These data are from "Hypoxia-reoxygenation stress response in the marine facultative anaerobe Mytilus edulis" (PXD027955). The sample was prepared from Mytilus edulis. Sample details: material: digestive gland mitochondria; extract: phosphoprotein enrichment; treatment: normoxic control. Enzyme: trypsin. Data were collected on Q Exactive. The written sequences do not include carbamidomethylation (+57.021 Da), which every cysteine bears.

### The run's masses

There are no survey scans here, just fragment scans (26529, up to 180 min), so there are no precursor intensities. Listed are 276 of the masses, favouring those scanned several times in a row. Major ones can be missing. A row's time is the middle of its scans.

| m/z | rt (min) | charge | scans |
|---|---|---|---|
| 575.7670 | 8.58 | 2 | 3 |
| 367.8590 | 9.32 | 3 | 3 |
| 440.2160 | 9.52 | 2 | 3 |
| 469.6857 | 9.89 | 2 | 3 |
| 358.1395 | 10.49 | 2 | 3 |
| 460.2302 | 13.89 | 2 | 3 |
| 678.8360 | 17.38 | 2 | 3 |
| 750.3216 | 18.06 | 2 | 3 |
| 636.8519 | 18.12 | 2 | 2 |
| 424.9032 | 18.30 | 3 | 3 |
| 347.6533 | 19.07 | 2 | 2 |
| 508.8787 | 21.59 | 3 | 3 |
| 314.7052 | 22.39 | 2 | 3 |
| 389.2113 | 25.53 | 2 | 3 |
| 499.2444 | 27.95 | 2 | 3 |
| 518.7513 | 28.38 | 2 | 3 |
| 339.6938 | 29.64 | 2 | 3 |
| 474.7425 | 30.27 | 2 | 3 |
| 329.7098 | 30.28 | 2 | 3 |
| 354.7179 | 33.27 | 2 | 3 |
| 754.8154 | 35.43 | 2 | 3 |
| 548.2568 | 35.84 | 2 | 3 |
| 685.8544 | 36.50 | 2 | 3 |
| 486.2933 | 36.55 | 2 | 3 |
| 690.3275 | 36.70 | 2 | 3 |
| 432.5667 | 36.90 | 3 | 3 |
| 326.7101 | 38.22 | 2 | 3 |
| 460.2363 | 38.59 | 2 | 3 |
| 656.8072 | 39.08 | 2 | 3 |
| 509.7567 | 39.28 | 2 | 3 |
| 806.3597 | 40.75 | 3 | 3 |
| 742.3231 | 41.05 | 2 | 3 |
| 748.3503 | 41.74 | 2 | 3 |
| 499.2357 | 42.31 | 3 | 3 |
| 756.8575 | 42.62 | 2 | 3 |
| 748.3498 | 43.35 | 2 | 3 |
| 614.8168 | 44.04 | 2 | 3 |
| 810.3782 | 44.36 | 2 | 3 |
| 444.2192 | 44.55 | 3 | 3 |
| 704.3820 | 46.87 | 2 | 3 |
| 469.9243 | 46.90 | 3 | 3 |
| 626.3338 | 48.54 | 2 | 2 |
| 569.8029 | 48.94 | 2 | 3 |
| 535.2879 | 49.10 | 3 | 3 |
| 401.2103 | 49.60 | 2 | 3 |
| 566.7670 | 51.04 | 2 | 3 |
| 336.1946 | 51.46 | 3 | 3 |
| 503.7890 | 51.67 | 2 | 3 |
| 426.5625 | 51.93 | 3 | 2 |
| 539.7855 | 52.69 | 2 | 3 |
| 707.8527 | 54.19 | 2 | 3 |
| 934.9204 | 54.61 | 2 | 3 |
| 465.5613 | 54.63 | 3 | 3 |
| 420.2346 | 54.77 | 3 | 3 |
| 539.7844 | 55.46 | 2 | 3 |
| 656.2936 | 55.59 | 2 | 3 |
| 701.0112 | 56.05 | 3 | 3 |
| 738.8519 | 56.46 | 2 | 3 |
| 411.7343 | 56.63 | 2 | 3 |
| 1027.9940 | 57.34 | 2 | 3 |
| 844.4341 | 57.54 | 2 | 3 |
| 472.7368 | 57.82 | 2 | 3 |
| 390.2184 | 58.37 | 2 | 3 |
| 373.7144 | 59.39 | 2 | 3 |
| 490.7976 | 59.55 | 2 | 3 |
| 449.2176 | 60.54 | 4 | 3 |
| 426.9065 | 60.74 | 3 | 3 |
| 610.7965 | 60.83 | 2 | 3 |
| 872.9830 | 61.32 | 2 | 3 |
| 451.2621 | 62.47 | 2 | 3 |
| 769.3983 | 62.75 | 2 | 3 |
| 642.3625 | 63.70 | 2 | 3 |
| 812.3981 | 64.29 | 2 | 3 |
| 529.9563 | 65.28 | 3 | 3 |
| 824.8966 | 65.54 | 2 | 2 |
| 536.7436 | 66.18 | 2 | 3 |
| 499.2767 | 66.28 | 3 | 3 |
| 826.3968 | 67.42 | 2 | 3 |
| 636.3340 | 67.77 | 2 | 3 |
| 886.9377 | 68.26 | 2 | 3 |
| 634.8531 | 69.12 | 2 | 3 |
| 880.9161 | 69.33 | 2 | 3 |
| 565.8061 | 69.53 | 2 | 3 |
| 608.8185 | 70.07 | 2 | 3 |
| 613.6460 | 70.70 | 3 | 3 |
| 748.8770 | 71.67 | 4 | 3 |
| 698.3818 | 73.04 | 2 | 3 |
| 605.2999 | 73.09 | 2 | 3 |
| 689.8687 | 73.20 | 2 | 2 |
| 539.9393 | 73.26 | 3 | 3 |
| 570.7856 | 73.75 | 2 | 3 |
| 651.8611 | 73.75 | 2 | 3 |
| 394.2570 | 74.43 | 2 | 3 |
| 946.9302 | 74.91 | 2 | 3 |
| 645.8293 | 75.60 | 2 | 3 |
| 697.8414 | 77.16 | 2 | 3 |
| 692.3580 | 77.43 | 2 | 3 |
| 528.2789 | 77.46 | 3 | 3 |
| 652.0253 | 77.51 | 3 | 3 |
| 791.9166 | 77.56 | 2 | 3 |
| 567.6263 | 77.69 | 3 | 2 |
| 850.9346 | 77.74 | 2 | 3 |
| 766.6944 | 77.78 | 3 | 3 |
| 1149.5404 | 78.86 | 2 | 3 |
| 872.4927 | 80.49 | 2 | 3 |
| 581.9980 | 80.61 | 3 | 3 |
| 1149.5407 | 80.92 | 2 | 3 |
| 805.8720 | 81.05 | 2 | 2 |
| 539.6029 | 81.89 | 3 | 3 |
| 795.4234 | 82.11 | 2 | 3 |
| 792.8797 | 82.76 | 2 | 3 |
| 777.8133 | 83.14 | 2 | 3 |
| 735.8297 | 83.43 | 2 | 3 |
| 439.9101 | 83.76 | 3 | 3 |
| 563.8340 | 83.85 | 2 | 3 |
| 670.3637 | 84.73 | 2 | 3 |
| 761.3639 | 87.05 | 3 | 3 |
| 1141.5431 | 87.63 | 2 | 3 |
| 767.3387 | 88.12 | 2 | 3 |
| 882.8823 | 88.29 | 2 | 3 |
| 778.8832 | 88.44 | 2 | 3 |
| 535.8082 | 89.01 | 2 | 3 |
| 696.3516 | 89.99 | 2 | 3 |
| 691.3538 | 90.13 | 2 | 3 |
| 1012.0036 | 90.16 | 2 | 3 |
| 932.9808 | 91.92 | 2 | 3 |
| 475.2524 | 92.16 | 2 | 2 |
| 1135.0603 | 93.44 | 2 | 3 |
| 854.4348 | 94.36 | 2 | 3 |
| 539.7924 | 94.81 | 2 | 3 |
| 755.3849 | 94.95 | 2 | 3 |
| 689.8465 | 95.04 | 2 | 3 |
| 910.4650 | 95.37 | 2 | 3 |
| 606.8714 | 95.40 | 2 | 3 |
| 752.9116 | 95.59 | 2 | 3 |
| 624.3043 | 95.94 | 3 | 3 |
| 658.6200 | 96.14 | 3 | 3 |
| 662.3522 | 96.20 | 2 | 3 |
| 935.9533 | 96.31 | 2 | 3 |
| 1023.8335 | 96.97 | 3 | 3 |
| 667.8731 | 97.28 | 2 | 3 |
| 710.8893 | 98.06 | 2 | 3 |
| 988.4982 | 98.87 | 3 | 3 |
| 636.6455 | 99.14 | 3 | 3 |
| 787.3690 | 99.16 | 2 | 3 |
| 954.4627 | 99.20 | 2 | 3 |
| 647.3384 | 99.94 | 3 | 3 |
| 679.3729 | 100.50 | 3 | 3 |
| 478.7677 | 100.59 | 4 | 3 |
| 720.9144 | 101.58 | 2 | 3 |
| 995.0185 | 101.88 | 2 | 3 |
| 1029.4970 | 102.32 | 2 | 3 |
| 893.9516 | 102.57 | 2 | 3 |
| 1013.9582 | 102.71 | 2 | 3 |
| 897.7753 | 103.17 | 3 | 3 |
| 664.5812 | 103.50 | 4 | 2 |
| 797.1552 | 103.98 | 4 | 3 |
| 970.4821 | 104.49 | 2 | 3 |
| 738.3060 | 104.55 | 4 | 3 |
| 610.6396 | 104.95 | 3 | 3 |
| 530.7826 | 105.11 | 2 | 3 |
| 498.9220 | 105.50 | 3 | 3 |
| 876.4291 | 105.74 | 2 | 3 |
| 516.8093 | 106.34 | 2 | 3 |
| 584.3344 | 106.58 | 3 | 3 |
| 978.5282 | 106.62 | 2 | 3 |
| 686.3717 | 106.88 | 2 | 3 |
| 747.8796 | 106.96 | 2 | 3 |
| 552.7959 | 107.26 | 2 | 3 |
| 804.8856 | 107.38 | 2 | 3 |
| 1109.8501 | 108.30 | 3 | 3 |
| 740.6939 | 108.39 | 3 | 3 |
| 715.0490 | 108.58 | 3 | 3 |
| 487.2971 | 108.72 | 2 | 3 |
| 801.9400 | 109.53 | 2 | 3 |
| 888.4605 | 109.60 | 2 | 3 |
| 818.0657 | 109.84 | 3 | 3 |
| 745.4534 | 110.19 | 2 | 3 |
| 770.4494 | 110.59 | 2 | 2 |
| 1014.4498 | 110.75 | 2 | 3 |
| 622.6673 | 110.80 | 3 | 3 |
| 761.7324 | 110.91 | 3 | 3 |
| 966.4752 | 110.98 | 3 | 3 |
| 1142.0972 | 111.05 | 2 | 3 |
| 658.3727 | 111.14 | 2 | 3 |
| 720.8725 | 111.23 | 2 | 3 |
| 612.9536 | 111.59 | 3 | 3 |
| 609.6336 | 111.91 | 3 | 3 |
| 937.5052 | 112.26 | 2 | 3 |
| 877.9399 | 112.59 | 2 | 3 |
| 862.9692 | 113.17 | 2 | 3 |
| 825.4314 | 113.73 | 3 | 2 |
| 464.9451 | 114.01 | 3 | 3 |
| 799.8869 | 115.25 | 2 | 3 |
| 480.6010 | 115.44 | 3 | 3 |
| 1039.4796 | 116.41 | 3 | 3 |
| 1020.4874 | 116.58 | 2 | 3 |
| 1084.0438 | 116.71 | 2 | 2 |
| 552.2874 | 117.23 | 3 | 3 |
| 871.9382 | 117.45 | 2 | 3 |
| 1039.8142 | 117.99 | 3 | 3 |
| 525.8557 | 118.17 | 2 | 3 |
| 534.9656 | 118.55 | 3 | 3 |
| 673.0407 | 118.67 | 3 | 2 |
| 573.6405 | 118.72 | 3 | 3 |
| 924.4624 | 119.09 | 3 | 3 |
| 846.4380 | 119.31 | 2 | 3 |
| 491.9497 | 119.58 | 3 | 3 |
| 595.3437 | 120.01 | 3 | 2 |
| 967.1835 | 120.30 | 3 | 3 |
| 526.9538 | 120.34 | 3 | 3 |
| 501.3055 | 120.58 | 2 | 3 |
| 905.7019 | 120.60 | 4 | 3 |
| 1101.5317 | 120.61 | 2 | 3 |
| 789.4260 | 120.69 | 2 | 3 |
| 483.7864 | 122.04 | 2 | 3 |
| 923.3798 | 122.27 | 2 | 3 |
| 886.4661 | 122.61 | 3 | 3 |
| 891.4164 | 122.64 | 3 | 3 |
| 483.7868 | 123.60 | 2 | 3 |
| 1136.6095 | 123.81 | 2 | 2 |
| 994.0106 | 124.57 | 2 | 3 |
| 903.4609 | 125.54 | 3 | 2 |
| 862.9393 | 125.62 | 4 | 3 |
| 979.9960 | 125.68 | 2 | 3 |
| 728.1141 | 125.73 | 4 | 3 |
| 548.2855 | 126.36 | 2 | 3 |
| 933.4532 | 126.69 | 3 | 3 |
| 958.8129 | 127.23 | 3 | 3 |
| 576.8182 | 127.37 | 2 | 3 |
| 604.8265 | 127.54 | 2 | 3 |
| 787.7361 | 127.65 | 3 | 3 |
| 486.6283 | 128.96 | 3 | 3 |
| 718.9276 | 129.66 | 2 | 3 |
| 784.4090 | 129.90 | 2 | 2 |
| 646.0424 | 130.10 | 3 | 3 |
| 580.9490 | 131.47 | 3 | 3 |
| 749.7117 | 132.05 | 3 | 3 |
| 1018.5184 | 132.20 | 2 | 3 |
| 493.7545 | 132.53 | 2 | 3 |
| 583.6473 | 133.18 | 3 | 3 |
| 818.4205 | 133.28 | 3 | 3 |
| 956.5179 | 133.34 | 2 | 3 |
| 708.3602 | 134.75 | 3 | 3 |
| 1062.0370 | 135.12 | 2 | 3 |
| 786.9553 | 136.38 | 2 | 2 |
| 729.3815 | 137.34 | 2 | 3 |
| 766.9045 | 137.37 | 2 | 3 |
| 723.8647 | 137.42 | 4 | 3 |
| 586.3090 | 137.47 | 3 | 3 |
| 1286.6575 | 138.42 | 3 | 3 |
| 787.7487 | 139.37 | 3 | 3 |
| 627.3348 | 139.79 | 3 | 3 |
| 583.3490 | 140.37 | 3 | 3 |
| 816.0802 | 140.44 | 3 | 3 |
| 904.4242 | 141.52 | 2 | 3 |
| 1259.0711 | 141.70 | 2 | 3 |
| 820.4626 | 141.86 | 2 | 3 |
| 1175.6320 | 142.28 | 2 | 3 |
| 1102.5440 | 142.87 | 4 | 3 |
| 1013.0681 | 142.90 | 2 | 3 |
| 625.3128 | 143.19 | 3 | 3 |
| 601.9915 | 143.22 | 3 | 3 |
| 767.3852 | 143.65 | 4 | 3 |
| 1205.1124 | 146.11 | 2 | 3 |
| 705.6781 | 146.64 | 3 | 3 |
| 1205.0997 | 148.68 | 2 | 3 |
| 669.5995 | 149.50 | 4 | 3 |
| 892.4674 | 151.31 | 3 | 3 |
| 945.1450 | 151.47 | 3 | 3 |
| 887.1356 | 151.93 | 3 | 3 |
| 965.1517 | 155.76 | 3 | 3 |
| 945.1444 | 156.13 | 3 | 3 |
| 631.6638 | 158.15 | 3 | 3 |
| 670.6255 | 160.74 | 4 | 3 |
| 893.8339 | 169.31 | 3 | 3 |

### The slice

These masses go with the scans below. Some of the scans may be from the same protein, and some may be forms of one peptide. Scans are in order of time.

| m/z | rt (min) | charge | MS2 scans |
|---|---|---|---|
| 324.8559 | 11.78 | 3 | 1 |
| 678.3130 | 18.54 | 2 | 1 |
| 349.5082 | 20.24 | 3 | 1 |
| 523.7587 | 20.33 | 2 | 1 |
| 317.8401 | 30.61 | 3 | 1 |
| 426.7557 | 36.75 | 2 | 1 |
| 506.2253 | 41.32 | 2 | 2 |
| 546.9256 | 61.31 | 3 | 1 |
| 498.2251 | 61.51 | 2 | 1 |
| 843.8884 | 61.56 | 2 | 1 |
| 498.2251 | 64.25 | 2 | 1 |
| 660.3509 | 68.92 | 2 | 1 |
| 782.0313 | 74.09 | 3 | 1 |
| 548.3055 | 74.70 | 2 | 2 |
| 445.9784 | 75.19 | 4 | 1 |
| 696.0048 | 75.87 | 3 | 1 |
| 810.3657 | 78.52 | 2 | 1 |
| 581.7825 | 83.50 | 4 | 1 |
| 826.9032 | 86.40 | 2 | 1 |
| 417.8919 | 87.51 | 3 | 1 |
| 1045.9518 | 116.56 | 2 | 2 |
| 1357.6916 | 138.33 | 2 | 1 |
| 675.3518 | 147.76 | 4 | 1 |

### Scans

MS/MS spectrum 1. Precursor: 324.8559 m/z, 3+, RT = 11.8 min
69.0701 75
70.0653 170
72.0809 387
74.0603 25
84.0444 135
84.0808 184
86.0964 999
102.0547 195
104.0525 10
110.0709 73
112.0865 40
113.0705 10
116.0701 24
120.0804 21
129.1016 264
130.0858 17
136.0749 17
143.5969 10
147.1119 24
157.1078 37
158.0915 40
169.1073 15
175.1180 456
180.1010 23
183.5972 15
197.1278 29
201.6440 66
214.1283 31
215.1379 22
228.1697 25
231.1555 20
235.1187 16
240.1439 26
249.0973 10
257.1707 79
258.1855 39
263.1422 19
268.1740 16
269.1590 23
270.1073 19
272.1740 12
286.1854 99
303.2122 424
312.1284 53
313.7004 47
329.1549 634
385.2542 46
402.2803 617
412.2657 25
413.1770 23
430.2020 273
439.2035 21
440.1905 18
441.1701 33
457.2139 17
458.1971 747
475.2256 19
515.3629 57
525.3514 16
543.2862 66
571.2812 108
Putative peptide: RGDEIVKR
Assignment confidence: very strong
Protein: Small ribosomal subunit protein uS5m (MEDL_46201, A0A8S3TQ55)
Peak identities: 86.0964 (L/I immonium), 458.1971 (b4), 329.1549 (b3), 402.2803 (y3), 175.1180 (y1), 303.2122 (y2), 72.0809 (V immonium), 430.2020 (a4), 102.0547 (E immonium), 84.0808 (K-NH3 immonium), 84.0444 (E-H2O immonium), 571.2812 (b5), 286.1854 (y2-NH3), 201.6440 (y3²⁺), 543.2862 (a5), 515.3629 (y4), 312.1284 (b3-NH3), 313.7004 (y5-H2O²⁺), 385.2542 (y3-NH3), 112.0865 (R-NH3 immonium), 158.0915 (y1-NH3), 258.1855 (y4²⁺), 157.1078 (y1-H2O), 441.1701 (b4-NH3), 214.1283 (b2), 228.1697 (VK internal), 440.1905 (b4-H2O), 143.5969 (y2-NH3²⁺)

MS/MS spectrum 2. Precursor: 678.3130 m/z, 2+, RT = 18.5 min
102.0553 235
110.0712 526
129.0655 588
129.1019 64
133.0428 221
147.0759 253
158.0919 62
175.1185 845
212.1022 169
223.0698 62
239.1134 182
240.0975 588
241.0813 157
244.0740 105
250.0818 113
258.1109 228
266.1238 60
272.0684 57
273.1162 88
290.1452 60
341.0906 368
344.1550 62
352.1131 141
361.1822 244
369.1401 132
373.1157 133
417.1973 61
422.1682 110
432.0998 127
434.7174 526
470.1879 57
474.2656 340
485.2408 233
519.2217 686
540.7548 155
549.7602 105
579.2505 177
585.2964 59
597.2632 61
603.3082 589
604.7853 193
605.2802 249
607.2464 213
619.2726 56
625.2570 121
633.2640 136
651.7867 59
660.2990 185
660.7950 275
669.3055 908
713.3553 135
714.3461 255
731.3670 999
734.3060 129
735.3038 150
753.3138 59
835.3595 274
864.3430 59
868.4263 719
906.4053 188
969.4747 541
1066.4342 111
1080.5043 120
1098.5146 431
Putative peptide: EQETHQELADR
Assignment confidence: very strong
Protein: Small ribosomal subunit protein uS5m (MEDL_46201, A0A8S3TQ55)
Peak identities: 731.3670 (y6), 669.3055 (p-H2O²⁺), 175.1185 (y1), 868.4263 (y7), 603.3082 (y5), 240.0975 (b2-H2O), 969.4747 (y8), 110.0712 (H immonium), 434.7174 (y7²⁺), 1098.5146 (y9), 474.2656 (y4), 714.3461 (y6-NH3), 605.2802 (y10-NH3²⁺), 361.1822 (y3), 102.0553 (a1), 485.2408 (y8²⁺), 258.1109 (b2), 607.2464 (b5-H2O), 604.7853 (y10-H2O²⁺), 239.1134 (TH internal), 241.0813 (b2-NH3), 540.7548 (y9-H2O²⁺), 735.3038 (b6-H2O), 713.3553 (y6-H2O), 369.1401 (b3-H2O), 625.2570 (b5), 1080.5043 (y9-H2O), 549.7602 (y9²⁺), 273.1162 (y2-NH3), 344.1550 (y3-NH3), 158.0919 (y1-NH3), 597.2632 (a5), 290.1452 (y2), 266.1238 (HQ internal), 585.2964 (y5-H2O), 753.3138 (b6), 864.3430 (b7-H2O), 470.1879 (b4-H2O)

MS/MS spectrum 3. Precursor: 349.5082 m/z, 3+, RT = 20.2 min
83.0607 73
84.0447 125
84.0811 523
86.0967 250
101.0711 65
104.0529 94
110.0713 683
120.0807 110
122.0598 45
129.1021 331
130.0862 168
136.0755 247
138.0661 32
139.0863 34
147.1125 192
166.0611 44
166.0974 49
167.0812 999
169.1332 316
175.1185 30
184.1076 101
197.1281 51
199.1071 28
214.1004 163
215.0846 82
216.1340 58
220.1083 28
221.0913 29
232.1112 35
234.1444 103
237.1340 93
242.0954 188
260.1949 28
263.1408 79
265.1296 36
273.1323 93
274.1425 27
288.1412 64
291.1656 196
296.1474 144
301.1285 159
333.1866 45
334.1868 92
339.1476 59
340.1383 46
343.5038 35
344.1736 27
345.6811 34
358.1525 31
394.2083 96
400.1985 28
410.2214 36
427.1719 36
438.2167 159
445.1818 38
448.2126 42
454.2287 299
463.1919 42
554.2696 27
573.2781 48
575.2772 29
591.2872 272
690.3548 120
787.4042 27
Putative peptide: QMPVHYGSK
Assignment confidence: very strong
Protein: 2-oxoisovalerate dehydrogenase subunit alpha (MEDL_18244, A0A8S3R720)
Peak identities: 110.0713 (H immonium), 84.0811 (K-NH3 immonium), 129.1021 (y1-H2O), 169.1332 (PV-CO internal), 454.2287 (y4), 591.2872 (y5), 136.0755 (Y immonium), 291.1656 (y3), 147.1125 (y1), 242.0954 (b2-H2O), 130.0862 (y1-NH3), 438.2167 (b4-H2O), 301.1285 (HY internal), 296.1474 (y5²⁺), 84.0447 (Q-NH3 immonium), 690.3548 (y6), 234.1444 (y2), 394.2083 (y7²⁺), 104.0529 (M immonium), 273.1323 (HY-CO internal), 237.1340 (VH internal), 334.1868 (PVH internal), 263.1408 (y7³⁺), 101.0711 (a1), 288.1412 (b5-H2O²⁺), 339.1476 (b3-H2O), 216.1340 (y2-H2O), 197.1281 (PV internal), 573.2781 (y5-H2O), 445.1818 (HYGS internal), 343.5038 (p-H2O³⁺), 232.1112 (a2), 345.6811 (y6²⁺), 358.1525 (HYG internal), 221.0913 (YG internal), 575.2772 (b5-H2O), 400.1985 (VHY internal), 787.4042 (y7), 274.1425 (y3-NH3), 554.2696 (PVHYG internal)

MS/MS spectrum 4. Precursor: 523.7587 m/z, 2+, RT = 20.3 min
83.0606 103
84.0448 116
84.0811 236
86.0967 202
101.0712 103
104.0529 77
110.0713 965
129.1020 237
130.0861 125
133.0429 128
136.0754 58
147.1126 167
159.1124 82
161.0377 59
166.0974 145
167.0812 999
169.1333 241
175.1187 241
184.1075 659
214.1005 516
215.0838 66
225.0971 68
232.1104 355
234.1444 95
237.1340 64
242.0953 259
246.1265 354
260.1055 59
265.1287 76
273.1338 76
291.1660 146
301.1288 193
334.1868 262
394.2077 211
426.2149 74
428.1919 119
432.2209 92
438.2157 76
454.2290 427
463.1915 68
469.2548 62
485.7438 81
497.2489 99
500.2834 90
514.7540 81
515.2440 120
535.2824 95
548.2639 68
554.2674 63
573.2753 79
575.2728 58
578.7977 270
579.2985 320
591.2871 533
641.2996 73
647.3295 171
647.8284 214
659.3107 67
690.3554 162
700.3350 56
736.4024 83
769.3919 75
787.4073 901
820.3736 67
Same neutral mass as scan 3, in a different charge state and at about the same time. Recurring here: that scan's y1, y2, y3, y4, y5, y6, y7 and y7²⁺.
Putative peptide: QMPVHYGSK
Assignment confidence: very strong
Protein: 2-oxoisovalerate dehydrogenase subunit alpha (MEDL_18244, A0A8S3R720)
Peak identities: 110.0713 (H immonium), 787.4073 (y7), 591.2871 (y5), 454.2290 (y4), 232.1104 (a2), 334.1868 (PVH internal), 242.0953 (b2-H2O), 129.1020 (y1-H2O), 84.0811 (K-NH3 immonium), 394.2077 (y7²⁺), 301.1288 (HY internal), 147.1126 (y1), 690.3554 (y6), 291.1660 (y3), 130.0861 (y1-NH3), 515.2440 (p-NH3²⁺), 84.0448 (Q-NH3 immonium), 101.0712 (a1), 497.2489 (PVHY internal), 234.1444 (y2), 514.7540 (p-H2O²⁺), 573.2753 (y5-H2O), 104.0529 (M immonium), 273.1338 (HY-CO internal), 438.2157 (b4-H2O), 769.3919 (y7-H2O), 641.2996 (PVHYGS internal), 237.1340 (VH internal), 554.2674 (PVHYG internal), 260.1055 (b2), 136.0754 (Y immonium), 575.2728 (b5-H2O)

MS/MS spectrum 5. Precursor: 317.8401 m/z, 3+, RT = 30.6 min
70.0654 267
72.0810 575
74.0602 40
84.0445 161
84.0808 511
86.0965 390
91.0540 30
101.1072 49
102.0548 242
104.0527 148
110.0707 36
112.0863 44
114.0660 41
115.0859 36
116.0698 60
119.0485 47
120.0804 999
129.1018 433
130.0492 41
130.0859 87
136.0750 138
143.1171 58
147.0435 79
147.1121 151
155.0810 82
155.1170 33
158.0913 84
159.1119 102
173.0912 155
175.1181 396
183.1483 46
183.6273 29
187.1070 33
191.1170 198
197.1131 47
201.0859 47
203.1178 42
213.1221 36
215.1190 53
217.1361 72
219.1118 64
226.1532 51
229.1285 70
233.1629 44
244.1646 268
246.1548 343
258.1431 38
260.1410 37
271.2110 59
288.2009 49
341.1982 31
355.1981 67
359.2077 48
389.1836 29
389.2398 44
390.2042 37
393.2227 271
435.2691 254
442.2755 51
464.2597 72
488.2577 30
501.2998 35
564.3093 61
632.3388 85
Putative peptide: KVMEAFAR
Assignment confidence: very strong
Protein: 2-oxoisovalerate dehydrogenase subunit alpha (MEDL_18244, A0A8S3R720)
Peak identities: 120.0804 (F immonium), 72.0810 (V immonium), 84.0808 (K-NH3 immonium), 175.1181 (y1), 246.1548 (y2), 393.2227 (y3), 102.0548 (E immonium), 84.0445 (E-H2O immonium), 104.0527 (M immonium), 158.0913 (y1-NH3), 464.2597 (y4), 229.1285 (y2-NH3), 101.1072 (a1), 359.2077 (b3), 197.1131 (y3²⁺), 112.0863 (R-NH3 immonium), 341.1982 (b3-H2O)

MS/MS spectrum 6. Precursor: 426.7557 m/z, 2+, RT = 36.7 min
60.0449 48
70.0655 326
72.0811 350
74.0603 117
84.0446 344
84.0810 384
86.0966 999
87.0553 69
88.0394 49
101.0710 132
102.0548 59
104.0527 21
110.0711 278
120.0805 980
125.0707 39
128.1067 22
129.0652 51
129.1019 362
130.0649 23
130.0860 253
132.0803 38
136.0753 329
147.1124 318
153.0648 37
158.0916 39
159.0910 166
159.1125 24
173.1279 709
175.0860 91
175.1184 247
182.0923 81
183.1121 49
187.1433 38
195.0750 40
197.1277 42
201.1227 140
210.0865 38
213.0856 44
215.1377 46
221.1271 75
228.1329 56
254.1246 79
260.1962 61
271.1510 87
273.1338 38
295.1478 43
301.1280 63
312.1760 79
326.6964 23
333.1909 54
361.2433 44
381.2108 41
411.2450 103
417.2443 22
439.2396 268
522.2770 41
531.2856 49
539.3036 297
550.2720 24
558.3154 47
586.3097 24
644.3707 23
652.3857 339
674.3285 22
Putative peptide: SIINLHR
Assignment confidence: weak
Protein: Small ribosomal subunit protein uS5m (MEDL_46201, A0A8S3TQ55), if the peptide is right
Peak identities: 86.0966 (L/I immonium), 173.1279 (a2), 652.3857 (y5), 539.3036 (y4), 110.0711 (H immonium), 175.1184 (y1), 201.1227 (b2), 312.1760 (y2), 87.0553 (N immonium), 183.1121 (b2-H2O), 60.0449 (a1), 295.1478 (y2-NH3), 522.2770 (y4-NH3), 158.0916 (y1-NH3), 326.6964 (y5²⁺)

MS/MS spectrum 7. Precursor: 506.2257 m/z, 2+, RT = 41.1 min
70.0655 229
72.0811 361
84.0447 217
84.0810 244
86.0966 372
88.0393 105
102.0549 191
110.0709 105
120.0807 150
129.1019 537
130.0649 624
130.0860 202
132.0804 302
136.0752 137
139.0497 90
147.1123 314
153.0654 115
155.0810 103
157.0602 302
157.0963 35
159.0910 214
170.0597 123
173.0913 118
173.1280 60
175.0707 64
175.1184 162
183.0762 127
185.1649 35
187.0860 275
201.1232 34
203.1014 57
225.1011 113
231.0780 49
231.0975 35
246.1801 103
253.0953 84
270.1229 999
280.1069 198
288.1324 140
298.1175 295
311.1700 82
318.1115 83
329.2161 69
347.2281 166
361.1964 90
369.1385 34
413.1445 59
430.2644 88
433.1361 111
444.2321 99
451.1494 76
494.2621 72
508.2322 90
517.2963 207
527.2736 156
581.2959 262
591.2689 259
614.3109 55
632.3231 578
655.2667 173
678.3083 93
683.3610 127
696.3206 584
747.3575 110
Putative peptide: EAGVM[Oxidation]M[Oxidation]WR
Assignment confidence: strong
Protein: 2-oxoisovalerate dehydrogenase subunit alpha (MEDL_18244, A0A8S3R720)
Peak identities: 72.0811 (V immonium), 591.2689 (y4-CH4SO), 84.0447 (E-H2O immonium), 159.0910 (W immonium), 102.0549 (a1), 655.2667 (y4), 175.1184 (y1), 183.0762 (b2-H2O), 173.0913 (a2), 747.3575 (y6-CH4SO), 444.2321 (y3-CH4SO), 508.2322 (y3), 361.1964 (y2)

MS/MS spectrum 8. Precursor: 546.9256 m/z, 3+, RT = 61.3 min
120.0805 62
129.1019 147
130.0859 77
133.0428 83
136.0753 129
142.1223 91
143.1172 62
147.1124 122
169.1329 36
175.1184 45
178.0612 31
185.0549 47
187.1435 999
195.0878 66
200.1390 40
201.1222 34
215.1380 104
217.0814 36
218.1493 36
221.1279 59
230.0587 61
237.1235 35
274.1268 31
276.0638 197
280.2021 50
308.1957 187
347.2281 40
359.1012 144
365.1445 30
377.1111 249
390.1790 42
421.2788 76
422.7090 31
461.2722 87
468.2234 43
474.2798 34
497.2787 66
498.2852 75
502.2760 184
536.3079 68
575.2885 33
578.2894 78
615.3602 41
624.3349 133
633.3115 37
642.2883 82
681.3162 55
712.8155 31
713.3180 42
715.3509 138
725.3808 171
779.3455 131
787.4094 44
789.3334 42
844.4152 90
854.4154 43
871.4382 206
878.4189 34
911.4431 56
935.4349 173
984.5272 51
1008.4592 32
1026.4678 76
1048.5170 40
Putative peptide: TICDTIGVHNM[Oxidation]YAK
Assignment confidence: very strong
Protein: Small ribosomal subunit protein uS5m (MEDL_46201, A0A8S3TQ55)
Peak identities: 187.1435 (a2), 377.1111 (CDT internal), 871.4382 (y8-CH4SO), 935.4349 (y8), 129.1019 (y1-H2O), 359.1012 (CDT-H2O internal), 715.3509 (y6-CH4SO), 779.3455 (y6), 136.0753 (Y immonium), 147.1124 (y1), 215.1380 (b2), 133.0428 (C(cam) immonium), 642.2883 (y5), 578.2894 (y5-CH4SO), 130.0859 (y1-NH3), 984.5272 (y9-CH4SO), 468.2234 (y8²⁺), 390.1790 (y6²⁺), 713.3180 (y12²⁺ 13C), 200.1390 (y2-H2O), 1048.5170 (y9), 218.1493 (y2), 201.1222 (y2-NH3), 878.4189 (y7), 575.2885 (y10²⁺), 712.8155 (y12²⁺)

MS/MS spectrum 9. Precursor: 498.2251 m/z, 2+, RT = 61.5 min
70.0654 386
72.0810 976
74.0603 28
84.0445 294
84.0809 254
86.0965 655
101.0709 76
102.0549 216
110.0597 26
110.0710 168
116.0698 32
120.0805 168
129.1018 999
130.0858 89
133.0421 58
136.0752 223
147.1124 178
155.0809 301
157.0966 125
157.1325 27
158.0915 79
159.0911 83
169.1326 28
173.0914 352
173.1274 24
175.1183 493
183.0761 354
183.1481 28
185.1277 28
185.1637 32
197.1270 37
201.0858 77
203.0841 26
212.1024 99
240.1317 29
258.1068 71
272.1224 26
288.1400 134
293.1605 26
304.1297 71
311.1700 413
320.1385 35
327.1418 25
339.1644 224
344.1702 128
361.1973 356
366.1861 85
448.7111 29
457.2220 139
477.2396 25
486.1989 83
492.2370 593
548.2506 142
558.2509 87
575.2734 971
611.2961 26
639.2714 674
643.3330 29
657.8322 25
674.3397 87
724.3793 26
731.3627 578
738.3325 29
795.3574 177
Compared with scan 7, this peptide measures about 16.00 Da lighter. Recurring here: scan 7's y1 and y2. Shifted by that mass: scan 7's y3 to 492.2370, y4 to 639.2714.
Putative peptide: EAGVM[Oxidation]MWR
Assignment confidence: very strong
Protein: 2-oxoisovalerate dehydrogenase subunit alpha (MEDL_18244, A0A8S3R720)
Peak identities: 129.1018 (GV-CO internal), 72.0810 (V immonium), 575.2734 (y4-CH4SO), 639.2714 (y4), 492.2370 (y3), 731.3627 (y6-CH4SO), 175.1183 (y1), 361.1973 (y2), 183.0761 (b2-H2O), 173.0914 (a2), 84.0445 (E-H2O immonium), 339.1644 (b4-H2O), 102.0549 (a1), 795.3574 (y6), 288.1400 (y4-CH4SO²⁺), 344.1702 (y2-NH3), 157.0966 (GV internal), 674.3397 (y5-CH4SO), 159.0911 (W immonium), 486.1989 (b5-H2O), 158.0915 (y1-NH3), 201.0858 (b2), 258.1068 (b3), 304.1297 (GVM[Oxidation] internal), 320.1385 (y4²⁺), 738.3325 (y5)

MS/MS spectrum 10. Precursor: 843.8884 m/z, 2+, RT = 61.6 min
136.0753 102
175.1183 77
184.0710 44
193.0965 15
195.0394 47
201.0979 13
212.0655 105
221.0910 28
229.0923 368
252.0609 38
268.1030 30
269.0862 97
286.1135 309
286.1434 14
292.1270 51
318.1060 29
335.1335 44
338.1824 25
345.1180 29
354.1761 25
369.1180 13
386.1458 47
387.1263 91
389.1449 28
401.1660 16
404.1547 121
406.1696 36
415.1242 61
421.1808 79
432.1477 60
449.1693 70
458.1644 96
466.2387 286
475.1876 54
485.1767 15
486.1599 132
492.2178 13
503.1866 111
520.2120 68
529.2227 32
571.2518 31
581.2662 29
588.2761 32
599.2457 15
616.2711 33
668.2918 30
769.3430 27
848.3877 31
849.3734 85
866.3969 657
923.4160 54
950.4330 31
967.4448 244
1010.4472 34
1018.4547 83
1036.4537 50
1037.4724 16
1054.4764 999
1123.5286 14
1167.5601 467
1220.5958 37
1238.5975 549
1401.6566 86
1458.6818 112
Putative peptide: NNGYAISTPTSDQYR
Assignment confidence: very strong
Protein: 2-oxoisovalerate dehydrogenase subunit alpha (MEDL_18244, A0A8S3R720)
Peak identities: 1054.4764 (y9), 866.3969 (y7), 1238.5975 (y11), 1167.5601 (y10), 229.0923 (b2), 286.1135 (b3), 466.2387 (y3), 967.4448 (y8), 1458.6818 (y13), 503.1866 (b5-NH3), 212.0655 (b2-NH3), 136.0753 (Y immonium), 269.0862 (b3-NH3), 1401.6566 (y12), 849.3734 (y7-NH3), 175.1183 (y1), 520.2120 (b5), 432.1477 (b4-NH3), 292.1270 (QY internal), 335.1335 (NGY internal), 1220.5958 (y11-H2O), 406.1696 (NGYA internal), 616.2711 (b6-NH3), 529.2227 (PTSDQ internal), 848.3877 (y7-H2O), 268.1030 (b3-H2O), 668.2918 (y5), 581.2662 (y4), 221.0910 (GY internal), 769.3430 (y6), 338.1824 (y2), 401.1660 (PTSD internal), 193.0965 (GY-CO internal), 201.0979 (a2), 492.2178 (a5)

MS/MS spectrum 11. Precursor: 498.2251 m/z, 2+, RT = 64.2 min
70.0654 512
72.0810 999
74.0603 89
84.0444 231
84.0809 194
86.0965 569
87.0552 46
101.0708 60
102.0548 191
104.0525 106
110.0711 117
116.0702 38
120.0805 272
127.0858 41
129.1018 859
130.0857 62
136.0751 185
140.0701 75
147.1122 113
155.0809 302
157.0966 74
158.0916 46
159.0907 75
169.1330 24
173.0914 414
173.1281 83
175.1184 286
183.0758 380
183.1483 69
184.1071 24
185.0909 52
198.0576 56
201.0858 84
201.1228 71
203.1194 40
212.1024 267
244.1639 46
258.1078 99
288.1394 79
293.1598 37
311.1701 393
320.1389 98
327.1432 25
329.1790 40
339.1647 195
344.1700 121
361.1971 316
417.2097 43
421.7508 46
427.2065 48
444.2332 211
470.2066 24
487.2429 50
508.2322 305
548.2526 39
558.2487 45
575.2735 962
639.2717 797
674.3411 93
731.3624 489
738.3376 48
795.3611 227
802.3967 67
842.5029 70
The same precursor as scan 9, but 3 min later. A modification may sit on another residue here, which would move the fragments between the two sites. Shared peaks include that scan's b2, b3, y1, y2, y4, y4²⁺, y5 and y6.
Putative peptide: EAGVMM[Oxidation]WR
Assignment confidence: very strong
Protein: 2-oxoisovalerate dehydrogenase subunit alpha (MEDL_18244, A0A8S3R720)
Peak identities: 72.0810 (V immonium), 575.2735 (y4-CH4SO), 639.2717 (y4), 731.3624 (y6-CH4SO), 173.0914 (a2), 183.0758 (b2-H2O), 361.1971 (y2), 508.2322 (y3), 175.1184 (y1), 84.0444 (E-H2O immonium), 795.3611 (y6), 444.2332 (y3-CH4SO), 339.1647 (b4-H2O), 102.0548 (a1), 344.1700 (y2-NH3), 104.0525 (M immonium), 258.1078 (b3), 320.1389 (y4²⁺), 674.3411 (y5-CH4SO), 201.0858 (b2), 288.1394 (y4-CH4SO²⁺), 159.0907 (W immonium), 802.3967 (y7-CH4SO), 738.3376 (y5), 158.0916 (y1-NH3), 470.2066 (b5-H2O)

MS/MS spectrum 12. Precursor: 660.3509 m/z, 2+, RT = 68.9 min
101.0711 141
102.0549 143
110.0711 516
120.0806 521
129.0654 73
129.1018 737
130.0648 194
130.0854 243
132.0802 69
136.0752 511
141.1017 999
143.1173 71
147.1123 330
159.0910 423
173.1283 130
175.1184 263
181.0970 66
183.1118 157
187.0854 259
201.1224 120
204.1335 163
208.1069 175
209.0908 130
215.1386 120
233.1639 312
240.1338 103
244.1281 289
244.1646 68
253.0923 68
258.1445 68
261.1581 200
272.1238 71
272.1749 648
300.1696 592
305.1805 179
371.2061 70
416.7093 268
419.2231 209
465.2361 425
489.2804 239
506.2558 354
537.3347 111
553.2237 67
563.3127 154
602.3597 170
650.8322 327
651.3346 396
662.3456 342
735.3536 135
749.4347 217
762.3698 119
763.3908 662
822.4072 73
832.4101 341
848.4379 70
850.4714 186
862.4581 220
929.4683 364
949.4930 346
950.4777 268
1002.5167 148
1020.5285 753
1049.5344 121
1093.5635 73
Putative peptide: LWASVTGVSNTGK
Assignment confidence: very strong
Protein: Small ribosomal subunit protein uS5m (MEDL_46201, A0A8S3TQ55)
Peak identities: 1020.5285 (y11), 129.1018 (y1-H2O), 763.3908 (y8), 272.1749 (a2), 300.1696 (b2), 159.0910 (W immonium), 506.2558 (y5), 949.4930 (y10), 662.3456 (y7), 147.1123 (y1), 244.1281 (GVS internal), 130.0854 (y1-NH3), 862.4581 (y9), 419.2231 (y4), 305.1805 (y3), 204.1335 (y2), 1002.5167 (y11-H2O), 240.1338 (ASV-H2O internal), 371.2061 (b3), 258.1445 (ASV internal)

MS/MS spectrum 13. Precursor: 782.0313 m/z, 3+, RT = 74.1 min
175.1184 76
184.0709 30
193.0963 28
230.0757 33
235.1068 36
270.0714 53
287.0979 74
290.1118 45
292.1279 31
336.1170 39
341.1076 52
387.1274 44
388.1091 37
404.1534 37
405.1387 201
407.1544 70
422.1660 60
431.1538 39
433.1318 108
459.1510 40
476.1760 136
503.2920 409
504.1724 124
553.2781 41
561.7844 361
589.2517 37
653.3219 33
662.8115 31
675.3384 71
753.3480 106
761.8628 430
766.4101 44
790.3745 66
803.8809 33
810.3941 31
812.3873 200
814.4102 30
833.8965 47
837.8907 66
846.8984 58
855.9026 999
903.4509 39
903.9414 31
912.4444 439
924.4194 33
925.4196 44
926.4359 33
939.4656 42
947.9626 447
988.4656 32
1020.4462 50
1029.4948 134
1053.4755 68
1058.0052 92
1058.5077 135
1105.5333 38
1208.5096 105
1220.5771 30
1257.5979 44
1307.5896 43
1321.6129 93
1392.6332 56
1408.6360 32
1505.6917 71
Putative peptide: NN[Deamidated]GYAISTPTSDQYRGDGIASR
Assignment confidence: strong
Protein: 2-oxoisovalerate dehydrogenase subunit alpha (MEDL_18244, A0A8S3R720)
Peak identities: 855.9026 (y16²⁺), 947.9626 (y18²⁺), 912.4444 (y17²⁺), 761.8628 (y14²⁺), 503.2920 (y5), 561.7844 (y10²⁺), 812.3873 (y15²⁺), 1058.5077 (y20²⁺ 13C), 1029.4948 (y19²⁺), 504.1724 (b5-NH3), 433.1318 (b4-NH3), 753.3480 (y14-NH3²⁺), 1058.0052 (y20²⁺), 175.1184 (y1), 287.0979 (b3), 1505.6917 (y14-NH3), 675.3384 (y7), 407.1544 (DQY internal), 846.8984 (y16-H2O²⁺), 270.0714 (b3-NH3), 1307.5896 (y12-NH3), 336.1170 (N[Deamidated]GY internal), 1105.5333 (y10-NH3), 235.1068 (YA internal), 230.0757 (b2), 803.8809 (y15-NH3²⁺), 1408.6360 (y13-NH3), 292.1279 (QY internal), 662.8115 (y12²⁺), 814.4102 (y8-NH3)

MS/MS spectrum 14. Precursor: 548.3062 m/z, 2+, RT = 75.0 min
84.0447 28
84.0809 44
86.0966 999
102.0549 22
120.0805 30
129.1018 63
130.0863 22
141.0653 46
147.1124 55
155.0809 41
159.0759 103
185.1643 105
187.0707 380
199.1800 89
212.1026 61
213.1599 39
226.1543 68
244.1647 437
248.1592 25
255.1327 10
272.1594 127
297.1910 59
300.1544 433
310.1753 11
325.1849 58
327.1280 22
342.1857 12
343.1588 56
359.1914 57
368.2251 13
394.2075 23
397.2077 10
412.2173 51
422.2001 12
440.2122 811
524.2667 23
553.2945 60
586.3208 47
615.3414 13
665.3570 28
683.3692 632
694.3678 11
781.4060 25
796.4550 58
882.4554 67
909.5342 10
Putative peptide: GEIIPGGLDPK
Assignment confidence: very strong
Protein: 2-oxoisovalerate dehydrogenase subunit alpha (MEDL_18244, A0A8S3R720)
Peak identities: 86.0966 (L/I immonium), 440.2122 (PGGLD internal), 683.3692 (y7), 244.1647 (y2), 300.1544 (b3), 187.0707 (b2), 272.1594 (a3), 159.0759 (a2), 226.1543 (y2-H2O), 129.1018 (y1-H2O), 212.1026 (PGG internal), 325.1849 (IPGG internal), 796.4550 (y8), 359.1914 (y3), 343.1588 (GGLD internal), 147.1124 (y1), 586.3208 (y6), 84.0809 (K-NH3 immonium), 155.0809 (PG internal), 665.3570 (y7-H2O), 84.0447 (E-H2O immonium), 130.0863 (y1-NH3), 102.0549 (E immonium), 342.1857 (y7²⁺), 909.5342 (y9)

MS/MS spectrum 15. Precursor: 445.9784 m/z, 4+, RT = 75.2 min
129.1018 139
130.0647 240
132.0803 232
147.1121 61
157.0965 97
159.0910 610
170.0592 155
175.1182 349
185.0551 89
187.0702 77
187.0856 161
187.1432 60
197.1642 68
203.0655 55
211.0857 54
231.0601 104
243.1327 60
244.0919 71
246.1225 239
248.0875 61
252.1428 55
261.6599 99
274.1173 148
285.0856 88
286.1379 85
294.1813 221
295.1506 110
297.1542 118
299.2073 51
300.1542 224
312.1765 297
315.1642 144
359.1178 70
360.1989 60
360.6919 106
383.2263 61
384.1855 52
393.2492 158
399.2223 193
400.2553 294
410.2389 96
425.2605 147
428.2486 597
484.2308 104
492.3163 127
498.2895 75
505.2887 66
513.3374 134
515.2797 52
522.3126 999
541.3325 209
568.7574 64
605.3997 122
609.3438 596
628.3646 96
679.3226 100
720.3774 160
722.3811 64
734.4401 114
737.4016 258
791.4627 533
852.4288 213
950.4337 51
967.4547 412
Putative peptide: KGEILSWDDQSPIHR
Assignment confidence: very strong
Protein: 2-oxoisovalerate dehydrogenase subunit alpha (MEDL_18244, A0A8S3R720)
Peak identities: 522.3126 (y4), 159.0910 (W immonium), 428.2486 (b4), 609.3438 (y5), 967.4547 (y8), 175.1182 (y1), 312.1765 (y2), 400.2553 (a4), 737.4016 (y6), 246.1225 (SW-CO internal), 300.1542 (GEI internal), 852.4288 (y7), 541.3325 (b5), 720.3774 (y6-NH3), 274.1173 (SW internal), 425.2605 (y3), 315.1642 (b3), 513.3374 (a5), 297.1542 (b3-H2O), 295.1506 (y2-NH3), 360.6919 (y6-NH3²⁺), 484.2308 (y8²⁺), 231.0601 (DD internal), 261.6599 (y4²⁺), 628.3646 (b6), 410.2389 (b4-H2O), 187.0702 (GE internal), 244.0919 (DQ internal), 359.1178 (DDQ internal), 505.2887 (y4-NH3), 568.7574 (y9-NH3²⁺), 360.1989 (y6-H2O²⁺), 243.1327 (EI internal), 203.0655 (DD-CO internal), 950.4337 (y8-NH3)

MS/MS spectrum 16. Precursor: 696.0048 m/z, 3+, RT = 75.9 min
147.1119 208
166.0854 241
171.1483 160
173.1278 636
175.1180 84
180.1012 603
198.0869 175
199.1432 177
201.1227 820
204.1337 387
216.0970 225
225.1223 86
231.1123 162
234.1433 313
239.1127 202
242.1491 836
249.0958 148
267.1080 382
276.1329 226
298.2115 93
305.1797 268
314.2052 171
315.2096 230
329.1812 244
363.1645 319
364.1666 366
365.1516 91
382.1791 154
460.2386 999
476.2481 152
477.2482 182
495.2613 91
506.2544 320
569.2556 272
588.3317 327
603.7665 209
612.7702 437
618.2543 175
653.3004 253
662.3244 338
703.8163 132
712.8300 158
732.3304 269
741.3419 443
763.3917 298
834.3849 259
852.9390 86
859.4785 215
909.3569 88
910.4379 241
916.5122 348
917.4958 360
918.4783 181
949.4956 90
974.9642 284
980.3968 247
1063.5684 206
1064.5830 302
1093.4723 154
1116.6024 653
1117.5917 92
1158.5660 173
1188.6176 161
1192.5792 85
Relative to scan 12, the neutral mass is about 766.31 Da heavier. Recurring here: that scan's y1, y2, y3, y5, y8 and y10.
Putative peptide: HEDNDRLWASVTGVSNTGK
Assignment confidence: very strong
Protein: Small ribosomal subunit protein uS5m (MEDL_46201, A0A8S3TQ55)
Peak identities: 741.3419 (b13²⁺), 612.7702 (b10²⁺), 204.1337 (y2), 267.1080 (b2), 506.2544 (y5), 763.3917 (y8), 974.9642 (y18²⁺), 569.2556 (b9²⁺), 732.3304 (b13-H2O²⁺), 305.1797 (y3), 834.3849 (b15²⁺), 653.3004 (b11-H2O²⁺), 910.4379 (y17²⁺), 603.7665 (b10-H2O²⁺), 147.1119 (y1), 239.1127 (a2), 712.8300 (b12²⁺), 249.0958 (b2-H2O), 703.8163 (b12-H2O²⁺), 949.4956 (y10), 852.9390 (y16²⁺)

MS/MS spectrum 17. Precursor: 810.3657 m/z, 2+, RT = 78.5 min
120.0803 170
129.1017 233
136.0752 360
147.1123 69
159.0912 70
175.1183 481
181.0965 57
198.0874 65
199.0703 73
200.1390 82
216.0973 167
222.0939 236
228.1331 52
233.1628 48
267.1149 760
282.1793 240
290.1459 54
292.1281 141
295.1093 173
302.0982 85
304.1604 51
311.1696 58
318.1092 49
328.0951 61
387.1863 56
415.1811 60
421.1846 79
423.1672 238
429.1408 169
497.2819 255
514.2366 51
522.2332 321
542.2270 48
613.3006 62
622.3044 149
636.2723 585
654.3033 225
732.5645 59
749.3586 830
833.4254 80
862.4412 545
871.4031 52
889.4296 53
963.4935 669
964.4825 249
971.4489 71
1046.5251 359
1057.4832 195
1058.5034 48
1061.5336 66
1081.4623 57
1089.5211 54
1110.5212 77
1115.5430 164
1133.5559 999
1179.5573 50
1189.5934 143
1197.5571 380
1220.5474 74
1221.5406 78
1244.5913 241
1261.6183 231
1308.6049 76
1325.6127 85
Putative peptide: MYQSM[Oxidation]TLLNTMDR
Assignment confidence: very strong
Protein: 2-oxoisovalerate dehydrogenase subunit alpha (MEDL_18244, A0A8S3R720)
Peak identities: 1133.5559 (y10-CH4SO), 749.3586 (y6), 267.1149 (a2), 963.4935 (y8), 636.2723 (y5), 862.4412 (y7), 175.1183 (y1), 1197.5571 (y10), 136.0752 (Y immonium), 1046.5251 (y9-CH4SO), 522.2332 (y4), 423.1672 (b3), 1261.6183 (y11-CH4SO), 654.3033 (y11-H2O²⁺), 295.1093 (b2), 216.0973 (QS internal), 292.1281 (YQ internal), 1325.6127 (y11), 200.1390 (LN-CO internal), 421.1846 (y3), 1110.5212 (y9), 198.0874 (QS-H2O internal), 1081.4623 (b9-NH3), 290.1459 (y2), 228.1331 (LN internal), 1179.5573 (y10-H2O)

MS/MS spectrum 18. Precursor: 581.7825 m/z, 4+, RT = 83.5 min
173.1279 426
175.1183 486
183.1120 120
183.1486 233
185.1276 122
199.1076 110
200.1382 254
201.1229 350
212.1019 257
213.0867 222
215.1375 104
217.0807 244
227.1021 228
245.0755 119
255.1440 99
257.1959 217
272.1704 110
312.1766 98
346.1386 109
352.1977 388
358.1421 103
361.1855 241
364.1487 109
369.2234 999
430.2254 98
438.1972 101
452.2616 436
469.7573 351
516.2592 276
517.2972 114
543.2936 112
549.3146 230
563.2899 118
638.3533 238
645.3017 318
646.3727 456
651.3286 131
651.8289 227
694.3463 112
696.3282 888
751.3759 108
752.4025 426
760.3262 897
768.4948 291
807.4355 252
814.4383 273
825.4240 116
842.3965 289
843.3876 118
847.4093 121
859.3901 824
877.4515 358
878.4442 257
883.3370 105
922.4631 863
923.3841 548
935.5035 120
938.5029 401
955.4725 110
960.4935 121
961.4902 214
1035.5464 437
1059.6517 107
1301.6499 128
Putative peptide: KKPNPEMLFTDVYDEM[Oxidation]PPR isolated at M+1
Assignment confidence: very strong
Protein: 2-oxoisovalerate dehydrogenase subunit alpha (MEDL_18244, A0A8S3R720)
Peak identities: 369.2234 (y3), 760.3262 (y6), 696.3282 (y6-CH4SO), 859.3901 (y7-CH4SO), 923.3841 (y7), 175.1183 (y1), 452.2616 (y4-CH4SO), 938.5029 (b8), 352.1977 (y3-NH3), 469.7573 (b8²⁺), 645.3017 (y5), 516.2592 (y4), 651.8289 (b11²⁺ 13C), 257.1959 (b2), 651.3286 (b11²⁺), 1301.6499 (b11), 825.4240 (b7), 543.2936 (b9²⁺), 272.1704 (y2), 346.1386 (FTD-H2O internal), 364.1487 (FTD internal), 358.1421 (PEM internal), 438.1972 (PNPE internal), 255.1440 (y2-NH3)

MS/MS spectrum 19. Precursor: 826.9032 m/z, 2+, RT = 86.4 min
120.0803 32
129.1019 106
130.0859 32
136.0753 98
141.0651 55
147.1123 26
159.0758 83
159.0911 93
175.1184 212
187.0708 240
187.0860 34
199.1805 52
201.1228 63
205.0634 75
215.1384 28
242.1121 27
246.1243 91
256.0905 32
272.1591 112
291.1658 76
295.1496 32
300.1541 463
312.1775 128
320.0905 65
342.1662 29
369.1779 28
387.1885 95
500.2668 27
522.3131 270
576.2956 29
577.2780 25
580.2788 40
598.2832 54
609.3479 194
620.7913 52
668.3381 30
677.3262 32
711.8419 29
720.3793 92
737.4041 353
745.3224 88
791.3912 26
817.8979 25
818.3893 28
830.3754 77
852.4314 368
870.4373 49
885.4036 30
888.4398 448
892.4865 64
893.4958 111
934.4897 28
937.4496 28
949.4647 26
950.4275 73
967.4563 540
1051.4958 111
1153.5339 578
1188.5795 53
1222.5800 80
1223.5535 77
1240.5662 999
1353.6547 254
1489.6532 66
Relative to scan 15, this peptide measures about 128.09 Da lighter. Recurring here: scan 15's y1, y2, y4, y5, y6, y7 and y8. Shifted by that mass: that scan's b3 to 187.0708 (b2 here), b4 to 300.1541 (b3 here), b6 to 500.2668 (b5 here).
Putative peptide: GEILSWDDQSPIHR
Assignment confidence: very strong
Protein: 2-oxoisovalerate dehydrogenase subunit alpha (MEDL_18244, A0A8S3R720)
Peak identities: 1240.5662 (y10), 1153.5339 (y9), 967.4563 (y8), 300.1541 (b3), 852.4314 (y7), 737.4041 (y6), 522.3131 (y4), 1353.6547 (y11), 187.0708 (b2), 175.1184 (y1), 609.3479 (y5), 312.1775 (y2), 272.1591 (a3), 159.0911 (W immonium), 720.3793 (y6-NH3), 159.0758 (a2), 950.4275 (y8-NH3), 201.1228 (LS internal), 620.7913 (y10²⁺), 295.1496 (y2-NH3), 677.3262 (y11²⁺), 668.3381 (b6-H2O), 818.3893 (p-NH3²⁺), 500.2668 (b5), 577.2780 (y9²⁺), 817.8979 (p-H2O²⁺)

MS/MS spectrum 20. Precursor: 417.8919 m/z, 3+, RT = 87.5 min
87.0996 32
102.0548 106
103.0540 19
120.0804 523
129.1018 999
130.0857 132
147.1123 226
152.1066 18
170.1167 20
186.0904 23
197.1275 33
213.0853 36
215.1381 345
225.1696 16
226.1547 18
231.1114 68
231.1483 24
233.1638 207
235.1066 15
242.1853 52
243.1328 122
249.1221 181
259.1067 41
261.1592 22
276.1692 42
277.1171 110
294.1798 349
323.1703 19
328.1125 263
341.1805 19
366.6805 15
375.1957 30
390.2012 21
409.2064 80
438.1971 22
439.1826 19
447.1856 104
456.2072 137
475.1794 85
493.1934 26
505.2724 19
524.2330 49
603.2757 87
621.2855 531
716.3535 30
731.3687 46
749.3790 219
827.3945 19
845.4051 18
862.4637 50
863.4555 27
Putative peptide: LEFIKPDDFK
Assignment confidence: very strong
Protein: 2-oxoisovalerate dehydrogenase subunit alpha (MEDL_18244, A0A8S3R720)
Peak identities: 129.1018 (y1-H2O), 621.2855 (y5), 120.0804 (F immonium), 294.1798 (y2), 215.1381 (a2), 328.1125 (PDD internal), 147.1123 (y1), 749.3790 (y6), 233.1638 (FI-CO internal), 249.1221 (EF-CO internal), 456.2072 (KPDD internal), 130.0857 (y1-NH3), 243.1328 (b2), 277.1171 (EF internal), 102.0548 (E immonium), 603.2757 (y5-H2O), 475.1794 (PDDF internal), 409.2064 (y3), 242.1853 (IK internal), 862.4637 (y7), 524.2330 (y4), 731.3687 (y6-H2O), 276.1692 (y2-H2O), 259.1067 (EF-H2O internal), 213.0853 (PD internal), 375.1957 (y6²⁺), 261.1592 (FI internal), 390.2012 (b3), 341.1805 (KPD internal), 505.2724 (y8²⁺), 226.1547 (KP internal), 366.6805 (y6-NH3²⁺)

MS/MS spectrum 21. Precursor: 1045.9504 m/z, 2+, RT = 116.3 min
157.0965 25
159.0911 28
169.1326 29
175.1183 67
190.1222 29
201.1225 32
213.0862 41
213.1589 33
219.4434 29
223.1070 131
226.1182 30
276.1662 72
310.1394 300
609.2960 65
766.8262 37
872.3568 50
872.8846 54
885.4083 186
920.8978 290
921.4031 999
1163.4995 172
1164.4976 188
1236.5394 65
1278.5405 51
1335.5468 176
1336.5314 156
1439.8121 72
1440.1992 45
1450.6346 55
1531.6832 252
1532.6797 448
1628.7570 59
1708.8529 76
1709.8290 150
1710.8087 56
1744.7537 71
Putative peptide: SYPPDPVGDYDFEGFETR
Assignment confidence: very strong
Protein: Small ribosomal subunit protein uS5m (MEDL_46201, A0A8S3TQ55)
Peak identities: 1532.6797 (y13 13C), 310.1394 (PPD internal), 920.8978 (y16²⁺), 1531.6832 (y13), 1164.4976 (y9 13C), 885.4083 (y7), 1335.5468 (y11), 1163.4995 (y9), 223.1070 (a2), 276.1662 (y2), 175.1183 (y1), 609.2960 (y5), 1278.5405 (y10)

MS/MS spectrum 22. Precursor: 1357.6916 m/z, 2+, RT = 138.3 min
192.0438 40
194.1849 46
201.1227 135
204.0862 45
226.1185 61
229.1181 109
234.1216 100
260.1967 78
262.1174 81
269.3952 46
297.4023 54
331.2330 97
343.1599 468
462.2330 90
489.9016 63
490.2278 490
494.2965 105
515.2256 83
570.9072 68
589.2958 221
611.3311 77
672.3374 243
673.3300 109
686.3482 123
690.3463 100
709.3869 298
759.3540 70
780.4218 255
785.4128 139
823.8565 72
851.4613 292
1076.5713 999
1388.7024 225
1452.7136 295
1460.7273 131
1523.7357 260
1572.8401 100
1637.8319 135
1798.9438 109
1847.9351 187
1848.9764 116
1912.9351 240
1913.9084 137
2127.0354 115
Putative peptide: DLNFVTISSTLATQM[Oxidation]PQAAGSAYALK
Assignment confidence: very strong
Protein: 2-oxoisovalerate dehydrogenase subunit alpha (MEDL_18244, A0A8S3R720)
Peak identities: 1076.5713 (y11), 490.2278 (b4), 343.1599 (b3), 709.3869 (y7), 1452.7136 (y14), 851.4613 (y9), 780.4218 (y8), 672.3374 (b6-H2O), 589.2958 (b5), 1847.9351 (y19-CH4SO), 785.4128 (b7-H2O), 201.1227 (a2), 229.1181 (b2), 494.2965 (y4), 234.1216 (NF-CO internal), 690.3463 (b6), 1572.8401 (y16-CH4SO), 331.2330 (y3), 462.2330 (a4), 262.1174 (NF internal), 260.1967 (y2), 226.1185 (PQ internal)

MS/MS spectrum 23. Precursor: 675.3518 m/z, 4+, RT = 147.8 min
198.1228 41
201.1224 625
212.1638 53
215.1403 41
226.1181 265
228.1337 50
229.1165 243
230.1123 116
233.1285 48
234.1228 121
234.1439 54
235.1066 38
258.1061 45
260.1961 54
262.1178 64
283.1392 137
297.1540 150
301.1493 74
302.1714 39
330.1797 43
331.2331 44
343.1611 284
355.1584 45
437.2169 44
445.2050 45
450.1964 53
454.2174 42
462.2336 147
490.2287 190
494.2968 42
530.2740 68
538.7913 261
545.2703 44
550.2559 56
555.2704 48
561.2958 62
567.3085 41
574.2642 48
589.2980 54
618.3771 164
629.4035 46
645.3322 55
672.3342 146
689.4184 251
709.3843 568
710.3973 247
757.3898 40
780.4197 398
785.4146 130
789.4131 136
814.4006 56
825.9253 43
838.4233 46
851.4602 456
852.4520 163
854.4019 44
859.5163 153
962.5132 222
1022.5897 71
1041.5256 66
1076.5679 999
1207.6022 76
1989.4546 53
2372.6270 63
Compared with scan 22, the neutral mass is about 15.99 Da lighter. Recurring here: scan 22's b5, y2, y3, y4, y7, y8, y9 and y11.
Putative peptide: DLNFVTISSTLATQMPQAAGSAYALK
Assignment confidence: strong
Protein: 2-oxoisovalerate dehydrogenase subunit alpha (MEDL_18244, A0A8S3R720)
Peak identities: 1076.5679 (y11), 201.1224 (a2), 709.3843 (y7), 851.4602 (y9), 780.4197 (y8), 343.1611 (b3), 226.1181 (PQ internal), 538.7913 (y11²⁺), 229.1165 (b2), 490.2287 (b4), 852.4520 (y17-H2O²⁺), 297.1540 (PQA internal), 462.2336 (a4), 672.3342 (b6-H2O), 283.1392 (ATQ-H2O internal), 785.4146 (b7-H2O), 234.1228 (NF-CO internal), 230.1123 (TQ internal), 1207.6022 (y12), 301.1493 (ATQ internal), 530.2740 (y11-NH3²⁺), 262.1178 (NF internal), 260.1961 (y2), 589.2980 (b5), 228.1337 (LN internal), 331.2331 (y3), 494.2968 (y4), 198.1228 (PQ-CO internal), 215.1403 (TI internal), 302.1714 (TIS internal), 235.1066 (AY internal)

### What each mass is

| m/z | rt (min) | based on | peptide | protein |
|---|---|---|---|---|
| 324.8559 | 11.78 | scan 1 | RGDEIVKR | Small ribosomal subunit protein uS5m (A0A8S3TQ55) |
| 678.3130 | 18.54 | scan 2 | EQETHQELADR | Small ribosomal subunit protein uS5m (A0A8S3TQ55) |
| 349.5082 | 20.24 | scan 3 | QMPVHYGSK | 2-oxoisovalerate dehydrogenase subunit alpha (A0A8S3R720) |
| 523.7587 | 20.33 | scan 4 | QMPVHYGSK | 2-oxoisovalerate dehydrogenase subunit alpha (A0A8S3R720) |
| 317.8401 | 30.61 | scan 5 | KVMEAFAR | 2-oxoisovalerate dehydrogenase subunit alpha (A0A8S3R720) |
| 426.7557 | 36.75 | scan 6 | SIINLHR (only a guess) | Small ribosomal subunit protein uS5m (A0A8S3TQ55), if the peptide is right |
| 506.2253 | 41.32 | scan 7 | EAGVM[Oxidation]M[Oxidation]WR | 2-oxoisovalerate dehydrogenase subunit alpha (A0A8S3R720) |
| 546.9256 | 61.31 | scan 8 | TICDTIGVHNM[Oxidation]YAK | Small ribosomal subunit protein uS5m (A0A8S3TQ55) |
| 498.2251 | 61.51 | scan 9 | EAGVM[Oxidation]MWR | 2-oxoisovalerate dehydrogenase subunit alpha (A0A8S3R720) |
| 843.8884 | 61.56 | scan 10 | NNGYAISTPTSDQYR | 2-oxoisovalerate dehydrogenase subunit alpha (A0A8S3R720) |
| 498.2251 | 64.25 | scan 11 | EAGVMM[Oxidation]WR | 2-oxoisovalerate dehydrogenase subunit alpha (A0A8S3R720) |
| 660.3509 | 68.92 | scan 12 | LWASVTGVSNTGK | Small ribosomal subunit protein uS5m (A0A8S3TQ55) |
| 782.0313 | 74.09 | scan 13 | NN[Deamidated]GYAISTPTSDQYRGDGIASR | 2-oxoisovalerate dehydrogenase subunit alpha (A0A8S3R720) |
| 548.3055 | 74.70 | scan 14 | GEIIPGGLDPK | 2-oxoisovalerate dehydrogenase subunit alpha (A0A8S3R720) |
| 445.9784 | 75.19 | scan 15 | KGEILSWDDQSPIHR | 2-oxoisovalerate dehydrogenase subunit alpha (A0A8S3R720) |
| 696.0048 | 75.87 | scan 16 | HEDNDRLWASVTGVSNTGK | Small ribosomal subunit protein uS5m (A0A8S3TQ55) |
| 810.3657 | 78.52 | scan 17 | MYQSM[Oxidation]TLLNTMDR | 2-oxoisovalerate dehydrogenase subunit alpha (A0A8S3R720) |
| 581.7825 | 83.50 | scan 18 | KKPNPEMLFTDVYDEM[Oxidation]PPR isolated at M+1 | 2-oxoisovalerate dehydrogenase subunit alpha (A0A8S3R720) |
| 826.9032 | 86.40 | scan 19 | GEILSWDDQSPIHR | 2-oxoisovalerate dehydrogenase subunit alpha (A0A8S3R720) |
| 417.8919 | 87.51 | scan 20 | LEFIKPDDFK | 2-oxoisovalerate dehydrogenase subunit alpha (A0A8S3R720) |
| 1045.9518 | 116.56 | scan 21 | SYPPDPVGDYDFEGFETR | Small ribosomal subunit protein uS5m (A0A8S3TQ55) |
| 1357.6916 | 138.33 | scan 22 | DLNFVTISSTLATQM[Oxidation]PQAAGSAYALK | 2-oxoisovalerate dehydrogenase subunit alpha (A0A8S3R720) |
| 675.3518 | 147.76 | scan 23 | DLNFVTISSTLATQMPQAAGSAYALK | 2-oxoisovalerate dehydrogenase subunit alpha (A0A8S3R720) |

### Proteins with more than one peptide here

- Scans 1, 2, 8, 12, 16 and 21: 6 peptides of Small ribosomal subunit protein uS5m (MEDL_46201, A0A8S3TQ55). These scans cover residues 48-66, 104-111, 156-173, 274-287 and 308-318 of its 420 residues. Scan 6 may belong here too.
- Scans 3, 4, 5, 7, 9, 10, 11, 13, 14, 15, 17, 18, 19, 20, 22 and 23: 12 peptides of 2-oxoisovalerate dehydrogenase subunit alpha (MEDL_18244, A0A8S3R720). These scans cover residues 48-57, 69-79, 88-100, 143-150, 173-207, 249-270, 331-345, 371-378 and 383-401 of its 429 residues.